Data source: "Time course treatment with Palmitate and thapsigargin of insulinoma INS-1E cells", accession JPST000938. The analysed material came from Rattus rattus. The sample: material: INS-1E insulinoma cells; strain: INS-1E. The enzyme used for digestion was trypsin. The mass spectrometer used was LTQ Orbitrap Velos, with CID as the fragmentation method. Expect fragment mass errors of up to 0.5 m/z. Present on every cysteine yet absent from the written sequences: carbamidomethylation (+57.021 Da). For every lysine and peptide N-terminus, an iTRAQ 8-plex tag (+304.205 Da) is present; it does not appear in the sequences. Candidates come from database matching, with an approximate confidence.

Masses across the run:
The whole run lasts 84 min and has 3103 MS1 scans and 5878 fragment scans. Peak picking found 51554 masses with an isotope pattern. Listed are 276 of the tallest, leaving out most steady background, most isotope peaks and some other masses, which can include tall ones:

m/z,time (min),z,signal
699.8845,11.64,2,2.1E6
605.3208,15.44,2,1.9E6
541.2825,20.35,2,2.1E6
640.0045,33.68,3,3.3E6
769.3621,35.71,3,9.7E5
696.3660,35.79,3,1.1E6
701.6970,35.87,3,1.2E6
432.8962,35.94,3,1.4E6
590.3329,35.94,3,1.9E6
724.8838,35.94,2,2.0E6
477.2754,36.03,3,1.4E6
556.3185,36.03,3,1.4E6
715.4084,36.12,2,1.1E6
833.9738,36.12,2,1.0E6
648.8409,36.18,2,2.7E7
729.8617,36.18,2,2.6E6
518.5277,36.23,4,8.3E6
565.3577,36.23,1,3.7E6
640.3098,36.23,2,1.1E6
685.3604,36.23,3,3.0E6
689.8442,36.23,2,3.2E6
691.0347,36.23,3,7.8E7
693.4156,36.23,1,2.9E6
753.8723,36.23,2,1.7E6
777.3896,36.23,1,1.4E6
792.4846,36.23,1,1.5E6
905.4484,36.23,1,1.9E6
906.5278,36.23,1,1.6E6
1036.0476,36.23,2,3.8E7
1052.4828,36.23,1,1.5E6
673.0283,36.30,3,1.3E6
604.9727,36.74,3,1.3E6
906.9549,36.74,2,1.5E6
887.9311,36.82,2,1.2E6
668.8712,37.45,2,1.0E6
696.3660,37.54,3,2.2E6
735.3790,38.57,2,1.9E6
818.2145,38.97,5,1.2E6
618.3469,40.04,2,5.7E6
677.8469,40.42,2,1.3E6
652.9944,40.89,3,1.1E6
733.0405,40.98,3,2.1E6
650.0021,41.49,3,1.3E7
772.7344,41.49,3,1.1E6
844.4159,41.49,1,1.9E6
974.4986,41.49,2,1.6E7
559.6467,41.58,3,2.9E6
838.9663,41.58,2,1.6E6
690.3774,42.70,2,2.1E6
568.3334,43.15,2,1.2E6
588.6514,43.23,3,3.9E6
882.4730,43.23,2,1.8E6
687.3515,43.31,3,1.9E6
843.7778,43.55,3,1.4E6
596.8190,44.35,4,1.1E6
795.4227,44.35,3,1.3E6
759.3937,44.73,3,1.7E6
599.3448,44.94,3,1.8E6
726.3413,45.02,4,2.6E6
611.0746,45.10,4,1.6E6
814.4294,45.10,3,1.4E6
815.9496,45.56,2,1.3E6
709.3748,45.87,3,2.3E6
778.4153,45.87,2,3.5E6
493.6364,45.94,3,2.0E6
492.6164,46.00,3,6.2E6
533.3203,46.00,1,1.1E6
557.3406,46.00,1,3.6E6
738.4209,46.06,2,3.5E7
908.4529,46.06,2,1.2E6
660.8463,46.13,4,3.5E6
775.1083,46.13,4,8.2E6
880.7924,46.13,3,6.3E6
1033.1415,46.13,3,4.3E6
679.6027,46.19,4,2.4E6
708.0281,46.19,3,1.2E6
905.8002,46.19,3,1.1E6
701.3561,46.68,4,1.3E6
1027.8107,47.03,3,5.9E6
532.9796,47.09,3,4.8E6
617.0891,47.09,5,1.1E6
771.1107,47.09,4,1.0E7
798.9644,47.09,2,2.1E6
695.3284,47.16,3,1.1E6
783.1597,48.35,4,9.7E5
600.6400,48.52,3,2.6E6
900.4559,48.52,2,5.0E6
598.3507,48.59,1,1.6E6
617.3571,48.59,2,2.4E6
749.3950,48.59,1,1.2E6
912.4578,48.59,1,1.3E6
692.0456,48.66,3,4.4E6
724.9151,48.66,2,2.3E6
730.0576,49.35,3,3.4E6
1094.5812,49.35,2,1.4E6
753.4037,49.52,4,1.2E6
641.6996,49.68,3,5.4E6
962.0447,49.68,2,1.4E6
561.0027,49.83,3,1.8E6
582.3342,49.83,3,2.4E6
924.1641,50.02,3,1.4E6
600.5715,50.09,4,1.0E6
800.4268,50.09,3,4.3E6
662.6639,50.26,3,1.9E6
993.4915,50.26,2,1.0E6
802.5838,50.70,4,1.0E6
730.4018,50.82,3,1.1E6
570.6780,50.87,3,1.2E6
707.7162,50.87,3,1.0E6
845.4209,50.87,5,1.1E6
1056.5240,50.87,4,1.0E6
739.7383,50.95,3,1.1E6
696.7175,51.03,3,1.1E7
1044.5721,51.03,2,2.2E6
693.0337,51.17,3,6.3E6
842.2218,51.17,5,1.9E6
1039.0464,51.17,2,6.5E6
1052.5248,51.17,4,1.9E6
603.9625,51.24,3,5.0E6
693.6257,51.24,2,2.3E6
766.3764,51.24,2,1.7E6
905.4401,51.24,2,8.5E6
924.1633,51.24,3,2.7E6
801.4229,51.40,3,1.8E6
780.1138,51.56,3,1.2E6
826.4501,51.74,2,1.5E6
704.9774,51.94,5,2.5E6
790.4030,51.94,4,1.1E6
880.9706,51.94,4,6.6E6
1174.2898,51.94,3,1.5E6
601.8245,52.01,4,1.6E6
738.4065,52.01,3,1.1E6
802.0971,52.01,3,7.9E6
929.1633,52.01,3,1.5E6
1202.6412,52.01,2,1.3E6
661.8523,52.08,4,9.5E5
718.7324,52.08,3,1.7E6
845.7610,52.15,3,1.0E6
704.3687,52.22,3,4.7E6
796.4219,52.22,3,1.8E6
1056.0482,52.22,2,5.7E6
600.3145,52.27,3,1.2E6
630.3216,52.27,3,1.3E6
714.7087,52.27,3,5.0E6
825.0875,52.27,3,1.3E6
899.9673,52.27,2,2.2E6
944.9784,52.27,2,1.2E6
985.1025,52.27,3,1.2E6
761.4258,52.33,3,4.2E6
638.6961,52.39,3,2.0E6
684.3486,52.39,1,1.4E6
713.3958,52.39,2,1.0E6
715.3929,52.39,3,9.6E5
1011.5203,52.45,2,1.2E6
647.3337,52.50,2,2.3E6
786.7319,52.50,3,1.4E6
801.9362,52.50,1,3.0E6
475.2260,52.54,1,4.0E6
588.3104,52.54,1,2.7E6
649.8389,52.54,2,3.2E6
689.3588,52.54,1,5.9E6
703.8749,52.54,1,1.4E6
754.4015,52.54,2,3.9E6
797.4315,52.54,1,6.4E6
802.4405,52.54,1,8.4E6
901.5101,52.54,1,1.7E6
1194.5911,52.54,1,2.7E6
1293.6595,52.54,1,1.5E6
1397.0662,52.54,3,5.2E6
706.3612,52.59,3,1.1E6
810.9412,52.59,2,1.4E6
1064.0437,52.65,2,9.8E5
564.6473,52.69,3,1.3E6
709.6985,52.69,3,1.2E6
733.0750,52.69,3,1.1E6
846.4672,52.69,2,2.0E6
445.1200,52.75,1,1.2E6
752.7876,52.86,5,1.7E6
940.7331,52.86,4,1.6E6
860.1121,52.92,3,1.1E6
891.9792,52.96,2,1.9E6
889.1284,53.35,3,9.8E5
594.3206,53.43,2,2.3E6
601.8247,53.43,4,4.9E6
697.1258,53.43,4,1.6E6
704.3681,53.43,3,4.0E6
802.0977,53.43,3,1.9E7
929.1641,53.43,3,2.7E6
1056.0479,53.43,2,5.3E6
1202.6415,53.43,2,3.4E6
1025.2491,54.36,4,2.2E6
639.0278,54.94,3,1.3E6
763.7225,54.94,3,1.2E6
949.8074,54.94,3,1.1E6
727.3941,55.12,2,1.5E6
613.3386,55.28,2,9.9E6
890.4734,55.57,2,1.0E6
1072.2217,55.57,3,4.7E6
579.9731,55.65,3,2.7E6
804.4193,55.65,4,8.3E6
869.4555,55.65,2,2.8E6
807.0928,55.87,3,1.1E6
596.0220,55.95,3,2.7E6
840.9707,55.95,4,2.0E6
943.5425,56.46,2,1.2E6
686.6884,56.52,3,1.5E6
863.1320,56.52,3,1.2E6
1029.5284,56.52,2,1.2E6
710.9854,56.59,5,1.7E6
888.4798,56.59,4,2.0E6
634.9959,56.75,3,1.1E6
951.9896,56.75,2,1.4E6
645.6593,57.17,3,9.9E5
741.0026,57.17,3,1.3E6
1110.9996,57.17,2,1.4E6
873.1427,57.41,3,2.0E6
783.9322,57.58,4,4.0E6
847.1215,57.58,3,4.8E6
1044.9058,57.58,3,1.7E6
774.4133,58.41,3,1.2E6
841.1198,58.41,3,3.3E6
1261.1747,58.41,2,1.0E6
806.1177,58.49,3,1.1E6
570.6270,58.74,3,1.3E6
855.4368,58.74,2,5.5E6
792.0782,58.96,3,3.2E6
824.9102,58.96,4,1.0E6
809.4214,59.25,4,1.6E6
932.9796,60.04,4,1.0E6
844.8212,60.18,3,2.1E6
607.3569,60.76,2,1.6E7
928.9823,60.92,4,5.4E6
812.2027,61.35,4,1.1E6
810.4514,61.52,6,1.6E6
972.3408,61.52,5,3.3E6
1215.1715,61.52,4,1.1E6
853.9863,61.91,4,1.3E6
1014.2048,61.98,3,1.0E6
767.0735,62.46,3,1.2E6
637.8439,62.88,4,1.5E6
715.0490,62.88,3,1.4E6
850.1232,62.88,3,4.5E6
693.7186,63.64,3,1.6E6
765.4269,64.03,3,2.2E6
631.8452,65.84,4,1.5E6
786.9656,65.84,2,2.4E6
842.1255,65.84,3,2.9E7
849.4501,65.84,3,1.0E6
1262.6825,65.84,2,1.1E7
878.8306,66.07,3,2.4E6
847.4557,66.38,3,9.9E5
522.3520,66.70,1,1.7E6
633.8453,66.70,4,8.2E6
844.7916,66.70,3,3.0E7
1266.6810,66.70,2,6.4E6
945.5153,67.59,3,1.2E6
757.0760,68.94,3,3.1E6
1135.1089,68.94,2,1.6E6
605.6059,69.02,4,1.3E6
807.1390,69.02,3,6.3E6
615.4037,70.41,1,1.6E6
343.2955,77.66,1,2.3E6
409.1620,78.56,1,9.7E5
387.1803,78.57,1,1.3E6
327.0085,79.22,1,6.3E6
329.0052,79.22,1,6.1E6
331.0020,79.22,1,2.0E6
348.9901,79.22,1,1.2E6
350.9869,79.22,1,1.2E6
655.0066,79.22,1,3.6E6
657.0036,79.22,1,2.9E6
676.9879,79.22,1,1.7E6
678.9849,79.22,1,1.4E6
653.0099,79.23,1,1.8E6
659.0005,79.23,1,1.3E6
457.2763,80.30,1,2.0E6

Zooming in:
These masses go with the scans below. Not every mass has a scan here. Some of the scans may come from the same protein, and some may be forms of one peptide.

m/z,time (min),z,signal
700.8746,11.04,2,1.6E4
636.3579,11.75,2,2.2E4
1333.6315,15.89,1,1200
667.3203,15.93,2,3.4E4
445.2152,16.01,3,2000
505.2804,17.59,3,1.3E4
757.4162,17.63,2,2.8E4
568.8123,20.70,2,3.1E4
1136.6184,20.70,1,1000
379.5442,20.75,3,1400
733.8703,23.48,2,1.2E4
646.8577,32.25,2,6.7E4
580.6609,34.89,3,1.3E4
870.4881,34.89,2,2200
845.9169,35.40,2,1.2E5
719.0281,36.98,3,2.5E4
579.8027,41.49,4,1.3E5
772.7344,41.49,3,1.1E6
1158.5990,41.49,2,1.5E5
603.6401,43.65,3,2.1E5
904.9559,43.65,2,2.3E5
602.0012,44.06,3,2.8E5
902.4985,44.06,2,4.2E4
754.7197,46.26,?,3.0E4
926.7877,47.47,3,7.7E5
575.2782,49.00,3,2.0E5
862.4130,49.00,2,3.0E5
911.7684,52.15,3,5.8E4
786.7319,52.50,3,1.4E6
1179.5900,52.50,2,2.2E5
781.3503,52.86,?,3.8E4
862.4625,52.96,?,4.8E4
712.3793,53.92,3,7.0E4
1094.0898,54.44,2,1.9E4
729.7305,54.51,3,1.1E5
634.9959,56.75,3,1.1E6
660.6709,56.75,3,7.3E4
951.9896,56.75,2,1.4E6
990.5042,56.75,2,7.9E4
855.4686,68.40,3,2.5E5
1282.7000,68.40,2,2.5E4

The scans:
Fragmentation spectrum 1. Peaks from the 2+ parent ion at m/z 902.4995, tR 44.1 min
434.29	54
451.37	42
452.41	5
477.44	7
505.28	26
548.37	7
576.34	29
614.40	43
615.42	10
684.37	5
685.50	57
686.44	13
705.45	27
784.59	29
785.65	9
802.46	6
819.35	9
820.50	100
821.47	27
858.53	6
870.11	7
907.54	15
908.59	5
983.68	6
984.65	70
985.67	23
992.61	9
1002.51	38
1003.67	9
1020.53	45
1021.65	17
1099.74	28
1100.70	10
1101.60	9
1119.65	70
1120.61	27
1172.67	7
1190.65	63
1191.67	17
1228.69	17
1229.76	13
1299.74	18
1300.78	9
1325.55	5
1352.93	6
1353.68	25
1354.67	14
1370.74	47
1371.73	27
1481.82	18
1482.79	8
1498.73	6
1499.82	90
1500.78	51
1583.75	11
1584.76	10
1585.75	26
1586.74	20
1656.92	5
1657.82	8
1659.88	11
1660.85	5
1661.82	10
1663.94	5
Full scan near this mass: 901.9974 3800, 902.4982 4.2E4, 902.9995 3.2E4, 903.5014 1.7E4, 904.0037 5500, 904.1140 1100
Sequence: EAAEN(+0.98)SLVAYK
Confidence in the match: very strong
Close rivals: none
Protein: 14-3-3 protein epsilon (Ywhae, P62260, Rattus norvegicus)
Ions assigned:
451.37	y_1+
614.40	y_2+
685.50	y_3+
784.59	y_4+
984.65	y_6+
1099.74	y_7+
1228.69	y_8+
1299.74	y_9+
1370.74	y_10+
434.29	b_1+
505.28	b_2+
576.34	b_3+
705.45	b_4+
820.50	b_5+
907.54	b_6+
1020.53	b_7+
1119.65	b_8+
1190.65	b_9+
1353.68	b_10+
802.46	b_5-H2O+
1002.51	b_7-H2O+
1172.67	b_9-H2O+
477.44	a_2+
548.37	a_3+
992.61	a_7+
452.41	y_1+ 13C
615.42	y_2+ 13C
686.44	y_3+ 13C
785.65	y_4+ 13C
821.47	b_5+ 13C
908.59	b_6+ 13C
985.67	y_6+ 13C
1003.67	b_7-H2O+ 13C
1021.65	b_7+ 13C
1100.70	y_7+ 13C
1120.61	b_8+ 13C
1191.67	b_9+ 13C
1229.76	y_8+ 13C
1300.78	y_9+ 13C
1354.67	b_10+ 13C
1371.73	y_10+ 13C

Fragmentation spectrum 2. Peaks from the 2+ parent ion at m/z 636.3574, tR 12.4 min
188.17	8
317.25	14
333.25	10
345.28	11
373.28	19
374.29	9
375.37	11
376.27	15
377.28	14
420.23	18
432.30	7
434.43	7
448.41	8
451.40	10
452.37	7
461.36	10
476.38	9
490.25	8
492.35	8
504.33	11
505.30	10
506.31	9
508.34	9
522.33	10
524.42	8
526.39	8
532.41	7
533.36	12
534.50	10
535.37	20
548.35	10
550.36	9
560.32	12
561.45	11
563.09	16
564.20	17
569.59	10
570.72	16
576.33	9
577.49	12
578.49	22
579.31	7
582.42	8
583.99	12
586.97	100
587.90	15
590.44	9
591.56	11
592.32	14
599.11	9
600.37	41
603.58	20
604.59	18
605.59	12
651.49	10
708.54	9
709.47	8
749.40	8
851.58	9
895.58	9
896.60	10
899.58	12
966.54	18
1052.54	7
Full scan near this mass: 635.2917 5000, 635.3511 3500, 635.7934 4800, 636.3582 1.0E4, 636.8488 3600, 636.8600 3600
Sequence: none found

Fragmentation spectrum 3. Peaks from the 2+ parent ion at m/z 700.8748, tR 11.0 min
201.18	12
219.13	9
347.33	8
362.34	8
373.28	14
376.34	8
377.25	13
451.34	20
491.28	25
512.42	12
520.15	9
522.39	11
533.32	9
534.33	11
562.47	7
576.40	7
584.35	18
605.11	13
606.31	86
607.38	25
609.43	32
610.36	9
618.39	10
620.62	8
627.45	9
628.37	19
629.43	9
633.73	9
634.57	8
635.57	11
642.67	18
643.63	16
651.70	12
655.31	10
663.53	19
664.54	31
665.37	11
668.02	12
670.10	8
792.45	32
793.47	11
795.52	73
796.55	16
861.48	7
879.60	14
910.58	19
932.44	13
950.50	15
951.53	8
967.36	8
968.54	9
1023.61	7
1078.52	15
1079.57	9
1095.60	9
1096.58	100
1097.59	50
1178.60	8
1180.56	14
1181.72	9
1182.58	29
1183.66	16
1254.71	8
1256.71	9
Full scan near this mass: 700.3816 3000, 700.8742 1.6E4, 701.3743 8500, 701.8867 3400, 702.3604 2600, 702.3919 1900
Sequence: GEDGESAK
Confidence in the match: very strong
Close rivals: none
Protein: RCR-type E3 ubiquitin transferase (Mycbp2, A0A8I6A2N3, Rattus norvegicus)
Ions assigned:
451.34	y_1+
522.39	y_2+
609.43	y_3+
795.52	y_5+
910.58	y_6+
362.34	b_1+
491.28	b_2+
606.31	b_3+
663.53	b_4+
792.45	b_5+
879.60	b_6+
950.50	b_7+
861.48	b_6-H2O+
932.44	b_7-H2O+
607.38	b_3+ 13C
610.36	y_3+ 13C
793.47	b_5+ 13C
796.55	y_5+ 13C
951.53	b_7+ 13C

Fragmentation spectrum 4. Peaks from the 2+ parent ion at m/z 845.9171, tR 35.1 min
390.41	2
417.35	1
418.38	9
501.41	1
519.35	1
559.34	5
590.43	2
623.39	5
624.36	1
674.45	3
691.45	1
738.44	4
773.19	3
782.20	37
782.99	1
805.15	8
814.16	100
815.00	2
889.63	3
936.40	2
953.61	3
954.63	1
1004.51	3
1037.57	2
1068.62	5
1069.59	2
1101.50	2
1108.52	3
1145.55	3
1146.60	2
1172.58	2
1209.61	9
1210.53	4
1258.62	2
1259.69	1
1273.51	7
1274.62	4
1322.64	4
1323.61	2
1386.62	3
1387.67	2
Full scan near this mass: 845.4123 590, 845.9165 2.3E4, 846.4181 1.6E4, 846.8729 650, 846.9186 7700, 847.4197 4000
Sequence: ITATM(+15.99)DDM(+15.99)LSTR
Confidence in the match: strong
Close rivals: none
Protein: AT-rich interaction domain 1A (Arid1a, D4A3E3, Rattus norvegicus)
Ions assigned:
623.39	y_5+
738.44	y_6+
1273.51	y_11+
418.38	b_1+
590.43	b_3+
953.61	b_6+
1068.62	b_7+
501.41	b_2-H2O+
674.45	b_4-NH3+
390.41	a_1+
624.36	y_5+ 13C
954.63	b_6+ 13C
1069.59	b_7+ 13C
1274.62	y_11+ 13C

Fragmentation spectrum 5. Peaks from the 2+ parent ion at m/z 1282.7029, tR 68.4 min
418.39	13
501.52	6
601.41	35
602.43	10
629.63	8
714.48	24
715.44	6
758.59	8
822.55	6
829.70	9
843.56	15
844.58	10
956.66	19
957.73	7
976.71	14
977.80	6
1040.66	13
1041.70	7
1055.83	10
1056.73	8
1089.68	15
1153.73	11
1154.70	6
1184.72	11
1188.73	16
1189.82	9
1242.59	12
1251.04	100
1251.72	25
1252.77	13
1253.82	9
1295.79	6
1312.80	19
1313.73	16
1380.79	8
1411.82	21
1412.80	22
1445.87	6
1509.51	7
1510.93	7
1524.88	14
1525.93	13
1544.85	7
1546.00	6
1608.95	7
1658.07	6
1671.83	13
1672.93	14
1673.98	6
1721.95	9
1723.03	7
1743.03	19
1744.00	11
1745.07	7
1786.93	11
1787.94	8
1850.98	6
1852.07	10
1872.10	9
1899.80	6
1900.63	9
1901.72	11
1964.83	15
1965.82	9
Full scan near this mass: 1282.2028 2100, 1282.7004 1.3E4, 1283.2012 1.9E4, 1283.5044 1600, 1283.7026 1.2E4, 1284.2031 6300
Sequence: IM(+15.99)QEAFLVQEVIELPVTER
Confidence in the match: very strong
Close rivals: none
Protein: Potential RabGAP (Tbc1d10a, Q566D9, Rattus norvegicus)
Ions assigned:
601.41	y_5+
714.48	y_6+
843.56	y_7+
956.66	y_8+
1055.83	y_9+
1184.72	y_10+
1312.80	y_11+
1411.82	y_12+
1524.88	y_13+
1743.03	y_15+
1872.10	y_16+
418.39	b_1+
822.55	b_4+
1040.66	b_6+
1153.73	b_7+
1252.77	b_8+
1380.79	b_9+
1608.95	b_11+
1721.95	b_12+
1850.98	b_13+
1295.79	y_11-NH3+
602.43	y_5+ 13C
715.44	y_6+ 13C
844.58	y_7+ 13C
957.73	y_8+ 13C
1041.70	b_6+ 13C
1056.73	y_9+ 13C
1154.70	b_7+ 13C
1253.82	b_8+ 13C
1313.73	y_11+ 13C
1412.80	y_12+ 13C
1525.93	y_13+ 13C
1723.03	b_12+ 13C
1744.00	y_15+ 13C

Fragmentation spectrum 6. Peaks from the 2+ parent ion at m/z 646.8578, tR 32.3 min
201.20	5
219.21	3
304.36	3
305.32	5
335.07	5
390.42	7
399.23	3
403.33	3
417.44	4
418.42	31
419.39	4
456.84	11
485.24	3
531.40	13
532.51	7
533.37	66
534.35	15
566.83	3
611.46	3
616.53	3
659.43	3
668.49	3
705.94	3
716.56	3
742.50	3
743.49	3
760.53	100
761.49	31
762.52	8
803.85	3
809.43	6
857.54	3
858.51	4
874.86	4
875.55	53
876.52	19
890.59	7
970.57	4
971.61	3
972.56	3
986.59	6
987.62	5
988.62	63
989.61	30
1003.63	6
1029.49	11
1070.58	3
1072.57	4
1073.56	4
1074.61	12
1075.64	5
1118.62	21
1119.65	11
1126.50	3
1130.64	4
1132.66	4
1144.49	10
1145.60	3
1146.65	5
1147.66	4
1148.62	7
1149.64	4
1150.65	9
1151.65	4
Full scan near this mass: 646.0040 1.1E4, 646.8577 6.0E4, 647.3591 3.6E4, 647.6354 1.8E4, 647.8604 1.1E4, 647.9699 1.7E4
Sequence: IDTQQLDR
Confidence in the match: very strong
Close rivals: none
Protein: Pericentriolar material 1 (Pcm1, A0A8I5ZUW5, Rattus norvegicus)
Ions assigned:
403.33	y_3+
531.40	y_4+
659.43	y_5+
760.53	y_6+
875.55	y_7+
418.42	b_1+
533.37	b_2+
762.52	b_4+
890.59	b_5+
1003.63	b_6+
1118.62	b_7+
742.50	y_6-H2O+
857.54	y_7-H2O+
858.51	y_7-NH3+
616.53	b_3-H2O+
986.59	b_6-NH3+
390.42	a_1+
419.39	b_1+ 13C
534.35	b_2+ 13C
761.49	y_6+ 13C
876.52	y_7+ 13C
1119.65	b_7+ 13C

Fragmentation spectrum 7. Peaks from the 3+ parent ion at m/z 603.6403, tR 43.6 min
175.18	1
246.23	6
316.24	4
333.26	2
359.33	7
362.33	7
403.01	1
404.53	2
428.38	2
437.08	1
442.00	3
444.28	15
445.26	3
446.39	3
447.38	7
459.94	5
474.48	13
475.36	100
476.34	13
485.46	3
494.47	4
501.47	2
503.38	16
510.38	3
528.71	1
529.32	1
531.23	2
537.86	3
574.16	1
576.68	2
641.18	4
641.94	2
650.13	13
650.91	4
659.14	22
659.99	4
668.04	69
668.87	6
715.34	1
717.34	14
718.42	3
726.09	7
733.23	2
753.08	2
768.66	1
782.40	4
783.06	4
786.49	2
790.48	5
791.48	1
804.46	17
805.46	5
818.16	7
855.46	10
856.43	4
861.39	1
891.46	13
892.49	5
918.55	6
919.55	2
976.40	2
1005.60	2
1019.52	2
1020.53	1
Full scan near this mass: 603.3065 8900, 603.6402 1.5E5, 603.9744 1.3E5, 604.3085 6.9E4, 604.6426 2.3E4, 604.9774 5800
Sequence: GLPW(+31.99)QSSDQDIAR
Confidence in the match: strong
Close rivals: none
Protein: Epithelial splicing regulatory protein 1 (Esrp1, B2RYD2, Rattus norvegicus)
Ions assigned:
246.23	y_2+
474.48	y_4+
717.34	y_6+
804.46	y_7+
891.46	y_8+
446.39	y_8++
1019.52	y_9+
510.38	y_9++
668.04	y_11++
362.33	b_1+
475.36	b_2+
790.48	b_4+
918.55	b_5+
1005.60	b_6+
503.38	b_6++
726.09	b_10++
782.40	b_11++
818.16	b_12++
494.47	b_6-H2O++
537.86	b_7-H2O++
447.38	a_2+
659.14	y_11-H2O++ or b_9-H2O++
476.34	b_2+ 13C
718.42	y_6+ 13C
791.48	b_4+ 13C
805.46	y_7+ 13C
892.49	y_8+ 13C
919.55	b_5+ 13C
1020.53	y_9+ 13C

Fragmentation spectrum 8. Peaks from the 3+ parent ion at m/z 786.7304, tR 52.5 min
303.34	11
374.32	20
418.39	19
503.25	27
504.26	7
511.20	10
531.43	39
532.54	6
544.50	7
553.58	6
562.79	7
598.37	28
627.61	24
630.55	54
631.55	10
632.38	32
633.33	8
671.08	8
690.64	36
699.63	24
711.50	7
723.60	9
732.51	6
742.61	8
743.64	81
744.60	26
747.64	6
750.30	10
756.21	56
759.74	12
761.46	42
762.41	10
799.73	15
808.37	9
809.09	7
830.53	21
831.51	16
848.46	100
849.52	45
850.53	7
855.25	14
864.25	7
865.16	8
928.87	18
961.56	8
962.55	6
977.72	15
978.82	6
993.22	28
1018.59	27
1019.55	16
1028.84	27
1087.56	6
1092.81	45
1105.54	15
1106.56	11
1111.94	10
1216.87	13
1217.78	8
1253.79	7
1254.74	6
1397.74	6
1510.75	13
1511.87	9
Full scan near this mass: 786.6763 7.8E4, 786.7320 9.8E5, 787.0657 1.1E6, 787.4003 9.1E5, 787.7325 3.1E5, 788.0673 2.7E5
Sequence: LIVISM(+15.99)M(+15.99)ESGLSEEEAQR
Confidence in the match: very strong
Close rivals: none
Protein: Malic enzyme (Me2, A0A0G2K502, Rattus norvegicus)
Ions assigned:
303.34	y_2+
374.32	y_3+
503.25	y_4+
632.38	y_5+
761.46	y_6+
848.46	y_7+
961.56	y_8+
1018.59	y_9+
1105.54	y_10+
553.58	y_10++
808.37	y_14++
865.16	y_15++
418.39	b_1+
531.43	b_2+
630.55	b_3+
743.64	b_4+
977.72	b_6+
1253.79	b_8+
627.61	b_8++
671.08	b_9++
1397.74	b_10+
699.63	b_10++
756.21	b_11++
799.73	b_12++
864.25	b_13++
928.87	b_14++
993.22	b_15++
1028.84	b_16++
1092.81	b_17++
1087.56	y_10-H2O+
544.50	y_10-H2O++
690.64	b_10-H2O++
855.25	b_13-H2O++
830.53	b_5+ or y_7-H2O+
504.26	y_4+ 13C
532.54	b_2+ 13C
631.55	b_3+ 13C
633.33	y_5+ 13C
744.60	b_4+ 13C
762.41	y_6+ 13C
849.52	y_7+ 13C
978.82	b_6+ 13C
1019.55	y_9+ 13C
1106.56	y_10+ 13C
1254.74	b_8+ 13C

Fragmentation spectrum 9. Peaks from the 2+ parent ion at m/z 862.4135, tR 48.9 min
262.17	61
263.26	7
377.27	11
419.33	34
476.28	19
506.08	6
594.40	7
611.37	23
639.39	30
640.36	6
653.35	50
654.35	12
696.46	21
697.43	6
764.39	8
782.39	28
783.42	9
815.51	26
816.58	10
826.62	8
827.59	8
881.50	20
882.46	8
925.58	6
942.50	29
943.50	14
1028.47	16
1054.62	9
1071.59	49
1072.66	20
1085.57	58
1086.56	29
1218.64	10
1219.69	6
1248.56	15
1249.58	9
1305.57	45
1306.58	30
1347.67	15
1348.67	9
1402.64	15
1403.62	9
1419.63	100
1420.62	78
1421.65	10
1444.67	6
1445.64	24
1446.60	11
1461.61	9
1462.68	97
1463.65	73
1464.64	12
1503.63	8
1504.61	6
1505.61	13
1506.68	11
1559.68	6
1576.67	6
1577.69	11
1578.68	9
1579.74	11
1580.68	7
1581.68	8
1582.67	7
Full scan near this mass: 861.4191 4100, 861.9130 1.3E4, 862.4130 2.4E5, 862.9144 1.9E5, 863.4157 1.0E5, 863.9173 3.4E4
Sequence: NGYGFVEFEDSR
Confidence in the match: very strong
Close rivals: none
Protein: Serine/arginine-rich splicing factor 6 (Srsf6, G3V6S8, Rattus norvegicus)
Ions assigned:
262.17	y_2+
377.27	y_3+
653.35	y_5+
782.39	y_6+
881.50	y_7+
1028.47	y_8+
1085.57	y_9+
1248.56	y_10+
1305.57	y_11+
419.33	b_1+
476.28	b_2+
639.39	b_3+
696.46	b_4+
942.50	b_6+
1071.59	b_7+
1218.64	b_8+
1347.67	b_9+
1462.68	b_10+
764.39	y_6-H2O+
925.58	b_6-NH3+
1054.62	b_7-NH3+
1444.67	b_10-H2O+
1445.64	b_10-NH3+
611.37	a_3+
815.51	a_5+
640.36	b_3+ 13C
654.35	y_5+ 13C
697.43	b_4+ 13C
783.42	y_6+ 13C
882.46	y_7+ 13C
943.50	b_6+ 13C
1072.66	b_7+ 13C
1086.56	y_9+ 13C
1219.69	b_8+ 13C
1249.58	y_10+ 13C
1306.58	y_11+ 13C
1348.67	b_9+ 13C
1446.60	b_10-NH3+ 13C
1463.65	b_10+ 13C

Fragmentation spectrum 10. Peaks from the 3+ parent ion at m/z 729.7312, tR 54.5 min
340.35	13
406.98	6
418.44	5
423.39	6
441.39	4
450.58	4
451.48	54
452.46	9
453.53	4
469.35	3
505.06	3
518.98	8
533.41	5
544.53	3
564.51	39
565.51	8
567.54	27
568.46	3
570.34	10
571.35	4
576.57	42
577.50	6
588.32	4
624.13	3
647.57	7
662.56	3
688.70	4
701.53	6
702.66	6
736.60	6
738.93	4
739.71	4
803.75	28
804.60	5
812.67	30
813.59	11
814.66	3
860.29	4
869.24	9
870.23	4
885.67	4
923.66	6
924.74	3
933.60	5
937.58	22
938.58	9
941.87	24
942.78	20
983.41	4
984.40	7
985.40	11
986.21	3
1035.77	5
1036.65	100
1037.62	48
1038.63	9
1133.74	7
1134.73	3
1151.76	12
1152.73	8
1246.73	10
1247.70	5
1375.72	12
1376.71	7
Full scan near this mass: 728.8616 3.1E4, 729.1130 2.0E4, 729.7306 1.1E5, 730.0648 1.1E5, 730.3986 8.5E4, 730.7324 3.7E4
Sequence: LDEGW(+31.99)VPLETM(+15.99)IK
Confidence in the match: strong
Close rivals: none
Protein: Lupus La protein homolog (Ssb, P38656, Rattus norvegicus)
Ions assigned:
451.48	y_1+
564.51	y_2+
406.98	y_4++
1151.76	y_7+
576.57	y_7++
885.67	y_12++
418.44	b_1+
533.41	b_2+
662.56	b_3+
937.58	b_5+
1036.65	b_6+
1133.74	b_7+
1246.73	b_8+
624.13	b_8++
1375.72	b_9+
869.24	b_12++
923.66	y_5-H2O+
701.53	b_4-H2O+
803.75	b_11-H2O++
567.54	b_7++ or y_7-H2O++
812.67	y_4+ or b_11++
452.46	y_1+ 13C
565.51	y_2+ 13C
924.74	y_5-H2O+ 13C
938.58	b_5+ 13C
1037.62	b_6+ 13C
1152.73	y_7+ 13C
1247.70	b_8+ 13C
1376.71	b_9+ 13C

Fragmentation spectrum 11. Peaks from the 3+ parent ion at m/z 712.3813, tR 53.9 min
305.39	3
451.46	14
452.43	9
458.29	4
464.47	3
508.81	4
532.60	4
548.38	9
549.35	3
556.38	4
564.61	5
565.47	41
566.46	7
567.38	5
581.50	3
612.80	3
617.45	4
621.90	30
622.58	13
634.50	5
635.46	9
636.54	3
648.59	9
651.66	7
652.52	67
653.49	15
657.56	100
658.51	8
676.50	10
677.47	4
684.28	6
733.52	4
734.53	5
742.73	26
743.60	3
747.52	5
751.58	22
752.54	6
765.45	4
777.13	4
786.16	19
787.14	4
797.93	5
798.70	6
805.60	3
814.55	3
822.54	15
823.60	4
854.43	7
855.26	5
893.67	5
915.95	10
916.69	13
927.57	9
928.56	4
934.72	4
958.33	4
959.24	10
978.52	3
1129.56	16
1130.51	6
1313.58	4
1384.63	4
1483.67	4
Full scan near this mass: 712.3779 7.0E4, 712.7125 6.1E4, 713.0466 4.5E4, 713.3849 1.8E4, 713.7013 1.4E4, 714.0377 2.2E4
Sequence: FDSCLSDLAAVSNK
Confidence in the match: very strong
Close rivals: none
Protein: Conserved oligomeric Golgi complex subunit 4 (Cog4, A6IZ72, Rattus norvegicus)
Ions assigned:
451.46	y_1+
565.47	y_2+
652.52	y_3+
751.58	y_4+
822.54	y_5+
893.67	y_6+
814.55	b_4+
927.57	b_5+
1129.56	b_7+
621.90	b_8++
657.56	b_9++
1384.63	b_10+
742.73	b_11++
786.16	b_12++
548.38	y_2-NH3+
634.50	y_3-H2O+
635.46	y_3-NH3+
734.53	y_4-NH3+
805.60	y_5-NH3+
556.38	b_7-H2O++
648.59	b_9-H2O++
566.46	y_2+ 13C
636.54	y_3-NH3+ 13C
653.49	y_3+ 13C
752.54	y_4+ 13C
823.60	y_5+ 13C
928.56	b_5+ 13C
1130.51	b_7+ 13C

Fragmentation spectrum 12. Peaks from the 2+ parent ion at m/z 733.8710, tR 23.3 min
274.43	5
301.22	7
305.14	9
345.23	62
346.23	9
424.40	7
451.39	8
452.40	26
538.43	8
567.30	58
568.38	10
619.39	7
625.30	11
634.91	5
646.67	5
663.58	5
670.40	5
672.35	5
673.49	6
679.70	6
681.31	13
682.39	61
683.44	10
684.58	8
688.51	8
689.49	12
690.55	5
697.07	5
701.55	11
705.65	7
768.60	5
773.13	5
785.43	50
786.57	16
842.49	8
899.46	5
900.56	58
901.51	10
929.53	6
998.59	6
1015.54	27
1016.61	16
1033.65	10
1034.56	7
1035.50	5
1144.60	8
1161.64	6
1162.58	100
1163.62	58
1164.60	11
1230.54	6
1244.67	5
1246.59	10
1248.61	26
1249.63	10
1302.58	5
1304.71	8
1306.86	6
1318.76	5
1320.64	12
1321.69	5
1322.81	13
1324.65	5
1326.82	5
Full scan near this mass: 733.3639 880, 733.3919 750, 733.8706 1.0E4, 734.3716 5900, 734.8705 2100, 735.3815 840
Sequence: FDDCSSK
Confidence in the match: very strong
Close rivals: none
Protein: Probable ATP-dependent RNA helicase DHX40 (Dhx40, Q5XI69, Rattus norvegicus)
Ions assigned:
451.39	y_1+
538.43	y_2+
625.30	y_3+
785.43	y_4+
900.56	y_5+
1015.54	y_6+
452.40	b_1+
567.30	b_2+
682.39	b_3+
842.49	b_4+
929.53	b_5+
424.40	a_1+
568.38	b_2+ 13C
683.44	b_3+ 13C
786.57	y_4+ 13C
901.51	y_5+ 13C

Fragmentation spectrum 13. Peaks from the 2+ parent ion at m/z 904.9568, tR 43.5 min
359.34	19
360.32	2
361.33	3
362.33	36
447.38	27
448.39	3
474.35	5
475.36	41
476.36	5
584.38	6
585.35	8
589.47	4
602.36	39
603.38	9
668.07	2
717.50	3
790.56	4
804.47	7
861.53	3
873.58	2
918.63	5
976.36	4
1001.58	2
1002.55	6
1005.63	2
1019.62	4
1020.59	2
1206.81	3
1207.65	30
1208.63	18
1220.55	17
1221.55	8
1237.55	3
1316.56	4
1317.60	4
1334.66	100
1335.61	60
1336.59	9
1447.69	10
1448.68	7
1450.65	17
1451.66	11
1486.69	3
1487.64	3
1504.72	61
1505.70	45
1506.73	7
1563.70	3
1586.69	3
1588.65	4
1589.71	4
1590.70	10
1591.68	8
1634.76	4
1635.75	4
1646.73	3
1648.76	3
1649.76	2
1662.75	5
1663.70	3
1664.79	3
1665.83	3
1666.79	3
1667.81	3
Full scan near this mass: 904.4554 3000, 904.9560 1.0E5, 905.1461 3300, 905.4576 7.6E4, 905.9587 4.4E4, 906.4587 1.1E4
The same neutral mass as scan 7, in a different charge state and at about the same time. Shared peaks include scan 7's b_4+, b_5+, b_6+, y_4+, y_6+, y_7+, y_9+ and y_11++.
Sequence: GLPW(+31.99)QSSDQDIAR
Confidence in the match: strong
Close rivals: none
Protein: Epithelial splicing regulatory protein 1 (Esrp1, B2RYD2, Rattus norvegicus)
Ions assigned:
474.35	y_4+
602.36	y_5+
717.50	y_6+
804.47	y_7+
1019.62	y_9+
1237.55	y_10+
1334.66	y_11+
668.07	y_11++
1447.69	y_12+
362.33	b_1+
475.36	b_2+
790.56	b_4+
918.63	b_5+
1005.63	b_6+
1207.65	b_8+
1450.65	b_10+
1563.70	b_11+
1634.76	b_12+
584.38	y_5-H2O+
585.35	y_5-NH3+
873.58	y_8-H2O+
1001.58	y_9-H2O+
1002.55	y_9-NH3+
1220.55	y_10-NH3+
1316.56	y_11-H2O+
447.38	a_2+
359.34	y_3+ or y_6++
476.36	b_2+ 13C
603.38	y_5+ 13C
1020.59	y_9+ 13C
1208.63	b_8+ 13C
1221.55	y_10-NH3+ 13C
1448.68	y_12+ 13C
1451.66	b_10+ 13C
1635.75	b_12+ 13C

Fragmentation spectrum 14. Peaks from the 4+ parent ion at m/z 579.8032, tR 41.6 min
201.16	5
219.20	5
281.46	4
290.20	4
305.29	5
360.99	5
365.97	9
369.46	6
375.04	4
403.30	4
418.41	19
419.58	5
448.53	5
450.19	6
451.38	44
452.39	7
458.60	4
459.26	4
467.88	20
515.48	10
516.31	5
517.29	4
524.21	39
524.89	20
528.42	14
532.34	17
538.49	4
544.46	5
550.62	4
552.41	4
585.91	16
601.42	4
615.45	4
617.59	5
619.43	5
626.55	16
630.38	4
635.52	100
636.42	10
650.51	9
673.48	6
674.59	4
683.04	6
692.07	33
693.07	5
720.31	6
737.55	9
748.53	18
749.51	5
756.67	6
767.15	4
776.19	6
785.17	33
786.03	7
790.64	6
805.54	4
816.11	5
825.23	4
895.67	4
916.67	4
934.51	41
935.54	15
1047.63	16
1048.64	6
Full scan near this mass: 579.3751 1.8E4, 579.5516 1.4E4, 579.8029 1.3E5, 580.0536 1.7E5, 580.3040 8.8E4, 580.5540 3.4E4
Sequence: LNSEGELVDCGTSAQK
Confidence in the match: very strong
Close rivals: none
Protein: Sepiapterin reductase (Spr, P18297, Rattus norvegicus)
Ions assigned:
451.38	y_1+
650.51	y_3+
737.55	y_4+
895.67	y_6+
528.42	y_7++
585.91	y_8++
635.52	y_9++
692.07	y_10++
756.67	y_11++
785.17	y_12++
418.41	b_1+
532.34	b_2+
619.43	b_3+
748.53	b_4+
805.54	b_5+
934.51	b_6+
467.88	b_6++
1047.63	b_7+
790.64	b_12++
626.55	y_9-H2O++
601.42	b_3-H2O+
515.48	b_2-NH3+ or b_7-H2O++
419.58	b_1+ 13C
452.39	y_1+ 13C
749.51	b_4+ 13C
935.54	b_6+ 13C
1048.64	b_7+ 13C

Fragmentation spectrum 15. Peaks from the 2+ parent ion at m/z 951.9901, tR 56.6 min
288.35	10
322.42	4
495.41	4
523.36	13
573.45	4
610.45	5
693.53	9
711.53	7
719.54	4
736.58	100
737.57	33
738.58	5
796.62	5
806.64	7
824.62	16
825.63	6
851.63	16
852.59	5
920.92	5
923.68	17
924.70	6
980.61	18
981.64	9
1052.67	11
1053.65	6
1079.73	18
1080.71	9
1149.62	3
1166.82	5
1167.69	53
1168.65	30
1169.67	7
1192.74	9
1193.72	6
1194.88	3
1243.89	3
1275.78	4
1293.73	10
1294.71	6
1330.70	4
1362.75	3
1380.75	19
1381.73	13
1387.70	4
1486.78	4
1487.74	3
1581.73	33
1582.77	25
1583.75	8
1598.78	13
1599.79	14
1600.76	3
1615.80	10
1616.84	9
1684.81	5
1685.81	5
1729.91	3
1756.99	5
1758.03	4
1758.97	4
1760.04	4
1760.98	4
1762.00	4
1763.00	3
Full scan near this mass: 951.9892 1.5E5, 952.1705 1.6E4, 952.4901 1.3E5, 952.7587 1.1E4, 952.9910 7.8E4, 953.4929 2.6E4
Sequence: W(+31.99)STLVEDYGVELR
Confidence in the match: strong
Close rivals: none
Protein: 26S proteasome non-ATPase regulatory subunit 12 (Psmd12, Q5XIC6, Rattus norvegicus)
Ions assigned:
288.35	y_2+
573.45	y_5+
736.58	y_6+
851.63	y_7+
980.61	y_8+
1079.73	y_9+
1192.74	y_10+
1293.73	y_11+
1380.75	y_12+
523.36	b_1+
610.45	b_2+
711.53	b_3+
824.62	b_4+
923.68	b_5+
1052.67	b_6+
1167.69	b_7+
1330.70	b_8+
1387.70	b_9+
1486.78	b_10+
1615.80	b_11+
719.54	y_6-NH3+
1275.78	y_11-H2O+
1362.75	y_12-H2O+
693.53	b_3-H2O+
806.64	b_4-H2O+
1149.62	b_7-H2O+
495.41	a_1+
796.62	a_4+
737.57	y_6+ 13C
825.63	b_4+ 13C
852.59	y_7+ 13C
924.70	b_5+ 13C
981.64	y_8+ 13C
1053.65	b_6+ 13C
1080.71	y_9+ 13C
1168.65	b_7+ 13C
1193.72	y_10+ 13C
1294.71	y_11+ 13C
1381.73	y_12+ 13C
1487.74	b_10+ 13C
1616.84	b_11+ 13C

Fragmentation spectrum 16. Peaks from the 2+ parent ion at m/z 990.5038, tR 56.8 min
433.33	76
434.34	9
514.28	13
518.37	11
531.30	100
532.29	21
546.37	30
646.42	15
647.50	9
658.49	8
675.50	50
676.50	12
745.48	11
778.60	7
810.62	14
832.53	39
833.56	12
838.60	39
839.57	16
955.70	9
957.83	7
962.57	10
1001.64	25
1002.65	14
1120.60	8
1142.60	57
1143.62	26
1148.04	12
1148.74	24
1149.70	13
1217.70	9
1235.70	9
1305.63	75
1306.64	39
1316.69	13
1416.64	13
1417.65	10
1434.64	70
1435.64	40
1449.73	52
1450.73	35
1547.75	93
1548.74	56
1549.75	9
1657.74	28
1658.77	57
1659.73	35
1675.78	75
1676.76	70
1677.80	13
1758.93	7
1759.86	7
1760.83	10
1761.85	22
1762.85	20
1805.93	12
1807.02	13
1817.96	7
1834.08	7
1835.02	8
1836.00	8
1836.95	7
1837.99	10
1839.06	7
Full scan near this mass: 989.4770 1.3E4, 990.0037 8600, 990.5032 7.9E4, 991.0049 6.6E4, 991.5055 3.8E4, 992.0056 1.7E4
Sequence: QIEYYFSVDNLER
Confidence in the match: very strong
Close rivals: none
Protein: La ribonucleoprotein 1, translational regulator (Larp1, A0A8I6GJC3, Rattus norvegicus)
Ions assigned:
531.30	y_4+
646.42	y_5+
745.48	y_6+
832.53	y_7+
1142.60	y_9+
1305.63	y_10+
1434.64	y_11+
1547.75	y_12+
433.33	b_1+
546.37	b_2+
675.50	b_3+
838.60	b_4+
1001.64	b_5+
1148.74	b_6+
1235.70	b_7+
1449.73	b_9+
1805.93	b_12+
514.28	y_4-NH3+
962.57	y_8-NH3+
1416.64	y_11-H2O+
658.49	b_3-NH3+
1217.70	b_7-H2O+
1316.69	b_8-H2O+
1658.77	b_11-H2O+
518.37	a_2+
1120.60	a_6+
434.34	b_1+ 13C
532.29	y_4+ 13C
676.50	b_3+ 13C
833.56	y_7+ 13C
839.57	b_4+ 13C
1002.65	b_5+ 13C
1143.62	y_9+ 13C
1149.70	b_6+ 13C
1306.64	y_10+ 13C
1435.64	y_11+ 13C
1450.73	b_9+ 13C
1548.74	y_12+ 13C
1659.73	b_11-H2O+ 13C
1807.02	b_12+ 13C

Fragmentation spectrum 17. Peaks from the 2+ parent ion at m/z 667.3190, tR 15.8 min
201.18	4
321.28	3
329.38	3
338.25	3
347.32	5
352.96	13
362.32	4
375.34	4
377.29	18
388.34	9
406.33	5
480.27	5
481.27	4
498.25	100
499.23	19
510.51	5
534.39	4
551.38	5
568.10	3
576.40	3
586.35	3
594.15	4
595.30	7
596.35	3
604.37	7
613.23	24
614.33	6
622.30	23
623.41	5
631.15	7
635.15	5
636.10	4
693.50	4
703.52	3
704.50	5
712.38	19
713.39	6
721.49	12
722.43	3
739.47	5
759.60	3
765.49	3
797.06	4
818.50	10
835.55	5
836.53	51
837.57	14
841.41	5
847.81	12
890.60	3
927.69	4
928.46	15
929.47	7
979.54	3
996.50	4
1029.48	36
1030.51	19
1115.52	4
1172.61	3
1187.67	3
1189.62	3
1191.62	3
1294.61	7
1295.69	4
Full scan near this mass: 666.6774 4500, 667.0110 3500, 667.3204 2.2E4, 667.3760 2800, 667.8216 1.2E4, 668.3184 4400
Sequence: TSEVN(+0.98)CYR
Confidence in the match: very strong
Close rivals: none
Protein: CCHC-type zinc finger nucleic acid binding protein (Cnbp, P62634, Rattus norvegicus)
Ions assigned:
338.25	y_2+
498.25	y_3+
613.23	y_4+
712.38	y_5+
841.41	y_6+
928.46	y_7+
406.33	b_1+
622.30	b_3+
721.49	b_4+
836.53	b_5+
996.50	b_6+
321.28	y_2-NH3+
480.27	y_3-H2O+
595.30	y_4-H2O+
604.37	b_3-H2O+
703.52	b_4-H2O+
818.50	b_5-H2O+
979.54	b_6-NH3+
693.50	a_4+
499.23	y_3+ 13C
614.33	y_4+ 13C
623.41	b_3+ 13C
713.39	y_5+ 13C
722.43	b_4+ 13C
837.57	b_5+ 13C
929.47	y_7+ 13C

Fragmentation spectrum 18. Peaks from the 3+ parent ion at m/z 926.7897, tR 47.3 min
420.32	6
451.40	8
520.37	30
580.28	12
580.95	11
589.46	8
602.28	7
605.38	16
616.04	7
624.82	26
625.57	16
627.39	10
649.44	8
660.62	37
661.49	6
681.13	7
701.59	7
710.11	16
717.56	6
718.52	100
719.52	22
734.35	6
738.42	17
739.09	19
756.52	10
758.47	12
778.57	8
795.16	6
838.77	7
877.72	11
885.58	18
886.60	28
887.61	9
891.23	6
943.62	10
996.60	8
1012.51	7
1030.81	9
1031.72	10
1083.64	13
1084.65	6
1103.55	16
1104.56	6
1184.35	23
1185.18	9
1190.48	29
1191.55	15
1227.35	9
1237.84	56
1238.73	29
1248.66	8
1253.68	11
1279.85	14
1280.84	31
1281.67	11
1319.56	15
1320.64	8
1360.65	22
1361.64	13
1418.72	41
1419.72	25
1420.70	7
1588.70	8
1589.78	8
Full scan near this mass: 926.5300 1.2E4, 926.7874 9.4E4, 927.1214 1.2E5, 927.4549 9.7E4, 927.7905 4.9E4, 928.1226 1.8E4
Sequence: no peptide assigned

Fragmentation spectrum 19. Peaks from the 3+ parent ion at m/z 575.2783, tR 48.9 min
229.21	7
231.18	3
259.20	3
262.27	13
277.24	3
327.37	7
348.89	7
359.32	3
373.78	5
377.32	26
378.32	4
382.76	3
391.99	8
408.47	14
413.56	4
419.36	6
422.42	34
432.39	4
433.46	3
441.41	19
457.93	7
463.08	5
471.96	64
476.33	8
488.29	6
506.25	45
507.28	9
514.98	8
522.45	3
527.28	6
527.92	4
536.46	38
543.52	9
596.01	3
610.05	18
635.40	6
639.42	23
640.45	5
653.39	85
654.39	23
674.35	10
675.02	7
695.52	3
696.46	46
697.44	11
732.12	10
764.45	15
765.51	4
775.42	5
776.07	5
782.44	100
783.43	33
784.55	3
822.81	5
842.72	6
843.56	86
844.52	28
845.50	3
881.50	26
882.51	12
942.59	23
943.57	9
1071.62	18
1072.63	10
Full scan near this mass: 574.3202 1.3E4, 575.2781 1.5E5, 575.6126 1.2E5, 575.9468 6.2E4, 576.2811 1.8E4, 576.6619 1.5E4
The same neutral mass as scan 9, at another charge and at about the same time. The peaks in common include scan 9's b_4+, b_6+, b_7+, y_2+, y_3+, y_5+, y_6+ and y_7+.
Sequence: NGYGFVEFEDSR
Confidence in the match: very strong
Close rivals: none
Protein: Serine/arginine-rich splicing factor 6 (Srsf6, G3V6S8, Rattus norvegicus)
Ions assigned:
262.27	y_2+
377.32	y_3+
506.25	y_4+
653.39	y_5+
327.37	y_5++
782.44	y_6+
391.99	y_6++
881.50	y_7+
441.41	y_7++
514.98	y_8++
543.52	y_9++
419.36	b_1+
476.33	b_2+
639.42	b_3+
696.46	b_4+
843.56	b_5+
422.42	b_5++
942.59	b_6+
471.96	b_6++
1071.62	b_7+
536.46	b_7++
610.05	b_8++
674.35	b_9++
732.12	b_10++
775.42	b_11++
359.32	y_3-H2O+
488.29	y_4-H2O+
635.40	y_5-H2O+
764.45	y_6-H2O+
382.76	y_6-H2O++
378.32	y_3+ 13C
507.28	y_4+ 13C
640.45	b_3+ 13C
654.39	y_5+ 13C
697.44	b_4+ 13C
765.51	y_6-H2O+ 13C
783.43	y_6+ 13C
844.52	b_5+ 13C
882.51	y_7+ 13C
943.57	b_6+ 13C
1072.63	b_7+ 13C

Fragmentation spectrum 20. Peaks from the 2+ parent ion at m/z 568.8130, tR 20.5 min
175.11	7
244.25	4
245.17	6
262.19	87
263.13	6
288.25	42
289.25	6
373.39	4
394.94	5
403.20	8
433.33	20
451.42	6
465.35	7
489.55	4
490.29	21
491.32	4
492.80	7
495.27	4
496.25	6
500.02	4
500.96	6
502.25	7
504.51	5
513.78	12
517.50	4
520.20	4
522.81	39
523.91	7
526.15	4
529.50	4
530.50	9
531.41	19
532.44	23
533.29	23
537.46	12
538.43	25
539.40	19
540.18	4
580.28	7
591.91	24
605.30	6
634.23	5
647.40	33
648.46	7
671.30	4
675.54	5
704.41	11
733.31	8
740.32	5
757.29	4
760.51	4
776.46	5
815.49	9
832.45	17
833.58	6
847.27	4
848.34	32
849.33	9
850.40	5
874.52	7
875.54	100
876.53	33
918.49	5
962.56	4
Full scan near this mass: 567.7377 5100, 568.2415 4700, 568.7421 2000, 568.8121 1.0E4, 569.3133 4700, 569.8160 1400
Sequence: QVDLDSR
Confidence in the match: very strong
Close rivals: none
Protein: RCR-type E3 ubiquitin transferase (Mycbp2, A0A8I6A2N3, Rattus norvegicus)
Ions assigned:
175.11	y_1+
262.19	y_2+
490.29	y_4+
605.30	y_5+
704.41	y_6+
433.33	b_1+
532.44	b_2+
647.40	b_3+
760.51	b_4+
875.54	b_5+
962.56	b_6+
244.25	y_2-H2O+
245.17	y_2-NH3+
491.32	y_4+ 13C
648.46	b_3+ 13C
876.53	b_5+ 13C

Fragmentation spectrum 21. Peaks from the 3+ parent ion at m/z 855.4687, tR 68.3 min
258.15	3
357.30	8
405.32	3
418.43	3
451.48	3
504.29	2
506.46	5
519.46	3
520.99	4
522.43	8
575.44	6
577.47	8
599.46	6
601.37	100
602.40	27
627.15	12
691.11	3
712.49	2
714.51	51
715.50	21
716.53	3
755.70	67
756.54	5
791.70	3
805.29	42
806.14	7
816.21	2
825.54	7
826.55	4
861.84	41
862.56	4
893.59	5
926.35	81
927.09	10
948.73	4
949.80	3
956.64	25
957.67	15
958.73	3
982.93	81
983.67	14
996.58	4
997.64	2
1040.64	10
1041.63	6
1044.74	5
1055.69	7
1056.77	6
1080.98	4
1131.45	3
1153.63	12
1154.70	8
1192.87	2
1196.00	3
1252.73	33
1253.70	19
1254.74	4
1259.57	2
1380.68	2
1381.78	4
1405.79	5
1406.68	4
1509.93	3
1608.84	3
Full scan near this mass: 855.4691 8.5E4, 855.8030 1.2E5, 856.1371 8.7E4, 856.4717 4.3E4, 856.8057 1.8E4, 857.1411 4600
Same neutral mass as scan 5, in a different charge state and at about the same time. Recurring here: scan 5's b_7+, b_8+, b_9+, b_11+, y_5+, y_6+, y_8+ and y_9+.
Sequence: IM(+15.99)QEAFLVQEVIELPVTER
Confidence in the match: very strong
Close rivals: none
Protein: Potential RabGAP (Tbc1d10a, Q566D9, Rattus norvegicus)
Ions assigned:
405.32	y_3+
504.29	y_4+
601.37	y_5+
714.51	y_6+
956.64	y_8+
1055.69	y_9+
418.43	b_1+
893.59	b_5+
1040.64	b_6+
1153.63	b_7+
577.47	b_7++
1252.73	b_8+
627.15	b_8++
1380.68	b_9+
691.11	b_9++
1509.93	b_10+
755.70	b_10++
1608.84	b_11+
805.29	b_11++
861.84	b_12++
926.35	b_13++
982.93	b_14++
825.54	y_7-H2O+
519.46	y_9-H2O++
602.40	y_5+ 13C
715.50	y_6+ 13C
957.67	y_8+ 13C
1041.63	b_6+ 13C
1056.77	y_9+ 13C
1154.70	b_7+ 13C
1253.70	b_8+ 13C

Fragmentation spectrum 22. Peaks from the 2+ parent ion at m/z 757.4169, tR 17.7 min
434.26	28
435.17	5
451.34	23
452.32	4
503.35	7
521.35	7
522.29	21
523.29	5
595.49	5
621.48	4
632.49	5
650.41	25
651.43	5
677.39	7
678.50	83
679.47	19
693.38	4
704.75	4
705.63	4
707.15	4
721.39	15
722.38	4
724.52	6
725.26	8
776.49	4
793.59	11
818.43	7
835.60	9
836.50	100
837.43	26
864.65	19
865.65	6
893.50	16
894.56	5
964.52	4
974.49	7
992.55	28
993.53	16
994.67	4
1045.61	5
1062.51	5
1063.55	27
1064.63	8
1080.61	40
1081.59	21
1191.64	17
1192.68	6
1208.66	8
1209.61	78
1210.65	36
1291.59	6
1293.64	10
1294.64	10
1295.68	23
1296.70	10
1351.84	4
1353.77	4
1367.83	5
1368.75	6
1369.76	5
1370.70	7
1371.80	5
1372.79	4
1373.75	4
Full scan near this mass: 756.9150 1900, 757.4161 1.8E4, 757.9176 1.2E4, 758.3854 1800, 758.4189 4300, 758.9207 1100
Sequence: ESEAN(+0.98)GVAK
Confidence in the match: very strong
Close rivals: none
Protein: Signal transducer and activator of transcription 1 (Stat1, A0A0G2JX93, Rattus norvegicus)
Ions assigned:
451.34	y_1+
522.29	y_2+
621.48	y_3+
678.50	y_4+
793.59	y_5+
864.65	y_6+
1080.61	y_8+
434.26	b_1+
521.35	b_2+
650.41	b_3+
721.39	b_4+
836.50	b_5+
893.50	b_6+
992.55	b_7+
1063.55	b_8+
776.49	y_5-NH3+
503.35	b_2-H2O+
632.49	b_3-H2O+
818.43	b_5-H2O+
974.49	b_7-H2O+
1045.61	b_8-H2O+
693.38	a_4+
964.52	a_7+
435.17	b_1+ 13C
452.32	y_1+ 13C
523.29	y_2+ 13C
651.43	b_3+ 13C
679.47	y_4+ 13C
722.38	b_4+ 13C
837.43	b_5+ 13C
865.65	y_6+ 13C
894.56	b_6+ 13C
1064.63	b_8+ 13C
1081.59	y_8+ 13C

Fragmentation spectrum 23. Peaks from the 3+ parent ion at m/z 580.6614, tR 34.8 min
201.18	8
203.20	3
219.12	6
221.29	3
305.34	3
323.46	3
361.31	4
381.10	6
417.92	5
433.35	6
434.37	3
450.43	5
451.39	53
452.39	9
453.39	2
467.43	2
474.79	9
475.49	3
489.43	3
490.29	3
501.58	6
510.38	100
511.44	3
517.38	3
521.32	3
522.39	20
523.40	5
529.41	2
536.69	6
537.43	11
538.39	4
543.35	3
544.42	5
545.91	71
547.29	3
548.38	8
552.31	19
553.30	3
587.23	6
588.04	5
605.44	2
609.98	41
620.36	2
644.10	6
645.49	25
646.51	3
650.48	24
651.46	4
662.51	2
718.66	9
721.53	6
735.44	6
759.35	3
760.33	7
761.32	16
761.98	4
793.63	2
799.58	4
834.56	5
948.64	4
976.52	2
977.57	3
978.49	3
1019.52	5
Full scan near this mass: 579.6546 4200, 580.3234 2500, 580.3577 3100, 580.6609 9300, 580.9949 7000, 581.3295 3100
Sequence: SDIDVNAAAGAK
Confidence in the match: very strong
Close rivals: none
Protein: CLIP-associating protein 2 (Clasp2, Q99JD4, Rattus norvegicus)
Ions assigned:
451.39	y_1+
522.39	y_2+
650.48	y_4+
721.53	y_5+
620.36	b_3+
735.44	b_4+
834.56	b_5+
948.64	b_6+
474.79	b_6++
1019.52	b_7+
510.38	b_7++
545.91	b_8++
609.98	b_10++
645.49	b_11++
433.35	y_1-H2O+
552.31	y_9-NH3++ or y_9-H2O++
452.39	y_1+ 13C
523.40	y_2+ 13C
651.46	y_4+ 13C

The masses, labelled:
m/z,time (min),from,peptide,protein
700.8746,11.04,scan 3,GEDGESAK,Mycbp2
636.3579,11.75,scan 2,unlabelled,-
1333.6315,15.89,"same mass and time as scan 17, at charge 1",TSEVN(+0.98)CYR,Cnbp
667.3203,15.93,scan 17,TSEVN(+0.98)CYR,Cnbp
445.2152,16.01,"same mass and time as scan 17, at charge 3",TSEVN(+0.98)CYR,Cnbp
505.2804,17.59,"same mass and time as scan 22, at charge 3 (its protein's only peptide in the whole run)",ESEAN(+0.98)GVAK,Stat1 (rests on one peptide)
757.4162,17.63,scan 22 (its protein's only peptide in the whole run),ESEAN(+0.98)GVAK,Stat1 (rests on one peptide)
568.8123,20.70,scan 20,QVDLDSR,Mycbp2
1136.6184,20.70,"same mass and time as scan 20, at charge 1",QVDLDSR,Mycbp2
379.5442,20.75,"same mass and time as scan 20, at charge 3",QVDLDSR,Mycbp2
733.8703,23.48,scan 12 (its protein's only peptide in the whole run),FDDCSSK,Dhx40 (rests on one peptide)
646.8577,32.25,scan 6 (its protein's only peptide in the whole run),IDTQQLDR,Pcm1 (rests on one peptide)
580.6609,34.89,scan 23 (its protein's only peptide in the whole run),SDIDVNAAAGAK,Clasp2 (rests on one peptide)
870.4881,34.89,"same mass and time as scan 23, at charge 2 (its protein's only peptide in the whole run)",SDIDVNAAAGAK,Clasp2 (rests on one peptide)
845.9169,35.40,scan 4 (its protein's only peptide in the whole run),ITATM(+15.99)DDM(+15.99)LSTR,Arid1a (rests on one peptide)
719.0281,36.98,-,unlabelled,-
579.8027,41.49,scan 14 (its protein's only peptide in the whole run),LNSEGELVDCGTSAQK,Spr (rests on one peptide)
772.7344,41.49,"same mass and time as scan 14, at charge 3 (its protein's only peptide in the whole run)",LNSEGELVDCGTSAQK,Spr (rests on one peptide)
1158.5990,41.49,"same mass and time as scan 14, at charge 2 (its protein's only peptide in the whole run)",LNSEGELVDCGTSAQK,Spr (rests on one peptide)
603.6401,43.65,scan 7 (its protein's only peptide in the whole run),GLPW(+31.99)QSSDQDIAR,Esrp1 (rests on one peptide)
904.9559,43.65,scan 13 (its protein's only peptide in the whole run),GLPW(+31.99)QSSDQDIAR,Esrp1 (rests on one peptide)
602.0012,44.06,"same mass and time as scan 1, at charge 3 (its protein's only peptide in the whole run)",EAAEN(+0.98)SLVAYK,Ywhae (rests on one peptide)
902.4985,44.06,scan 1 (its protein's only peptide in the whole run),EAAEN(+0.98)SLVAYK,Ywhae (rests on one peptide)
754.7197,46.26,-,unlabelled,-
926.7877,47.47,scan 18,unlabelled,-
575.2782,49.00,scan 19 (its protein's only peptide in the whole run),NGYGFVEFEDSR,Srsf6 (rests on one peptide)
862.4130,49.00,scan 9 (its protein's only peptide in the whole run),NGYGFVEFEDSR,Srsf6 (rests on one peptide)
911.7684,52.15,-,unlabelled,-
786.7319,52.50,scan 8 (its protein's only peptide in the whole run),LIVISM(+15.99)M(+15.99)ESGLSEEEAQR,Me2 (rests on one peptide)
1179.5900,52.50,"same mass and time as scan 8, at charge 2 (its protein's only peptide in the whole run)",LIVISM(+15.99)M(+15.99)ESGLSEEEAQR,Me2 (rests on one peptide)
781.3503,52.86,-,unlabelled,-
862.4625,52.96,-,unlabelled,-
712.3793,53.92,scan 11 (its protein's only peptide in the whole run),FDSCLSDLAAVSNK,Cog4 (rests on one peptide)
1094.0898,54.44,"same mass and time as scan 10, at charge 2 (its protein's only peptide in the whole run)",LDEGW(+31.99)VPLETM(+15.99)IK,Ssb (rests on one peptide)
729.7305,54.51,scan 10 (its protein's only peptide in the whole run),LDEGW(+31.99)VPLETM(+15.99)IK,Ssb (rests on one peptide)
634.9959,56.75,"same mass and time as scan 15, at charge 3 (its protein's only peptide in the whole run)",W(+31.99)STLVEDYGVELR,Psmd12 (rests on one peptide)
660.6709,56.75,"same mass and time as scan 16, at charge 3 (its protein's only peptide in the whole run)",QIEYYFSVDNLER,Larp1 (rests on one peptide)
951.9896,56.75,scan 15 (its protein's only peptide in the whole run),W(+31.99)STLVEDYGVELR,Psmd12 (rests on one peptide)
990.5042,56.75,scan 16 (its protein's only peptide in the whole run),QIEYYFSVDNLER,Larp1 (rests on one peptide)
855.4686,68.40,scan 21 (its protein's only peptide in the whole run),IM(+15.99)QEAFLVQEVIELPVTER,Tbc1d10a (rests on one peptide)
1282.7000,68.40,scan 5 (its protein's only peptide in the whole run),IM(+15.99)QEAFLVQEVIELPVTER,Tbc1d10a (rests on one peptide)

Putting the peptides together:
- Scans 3 and 20: 2 peptides of RCR-type E3 ubiquitin transferase (Mycbp2, A0A8I6A2N3, Rattus norvegicus). These scans cover residues 728-735 and 4018-4024 of its 4865 residues.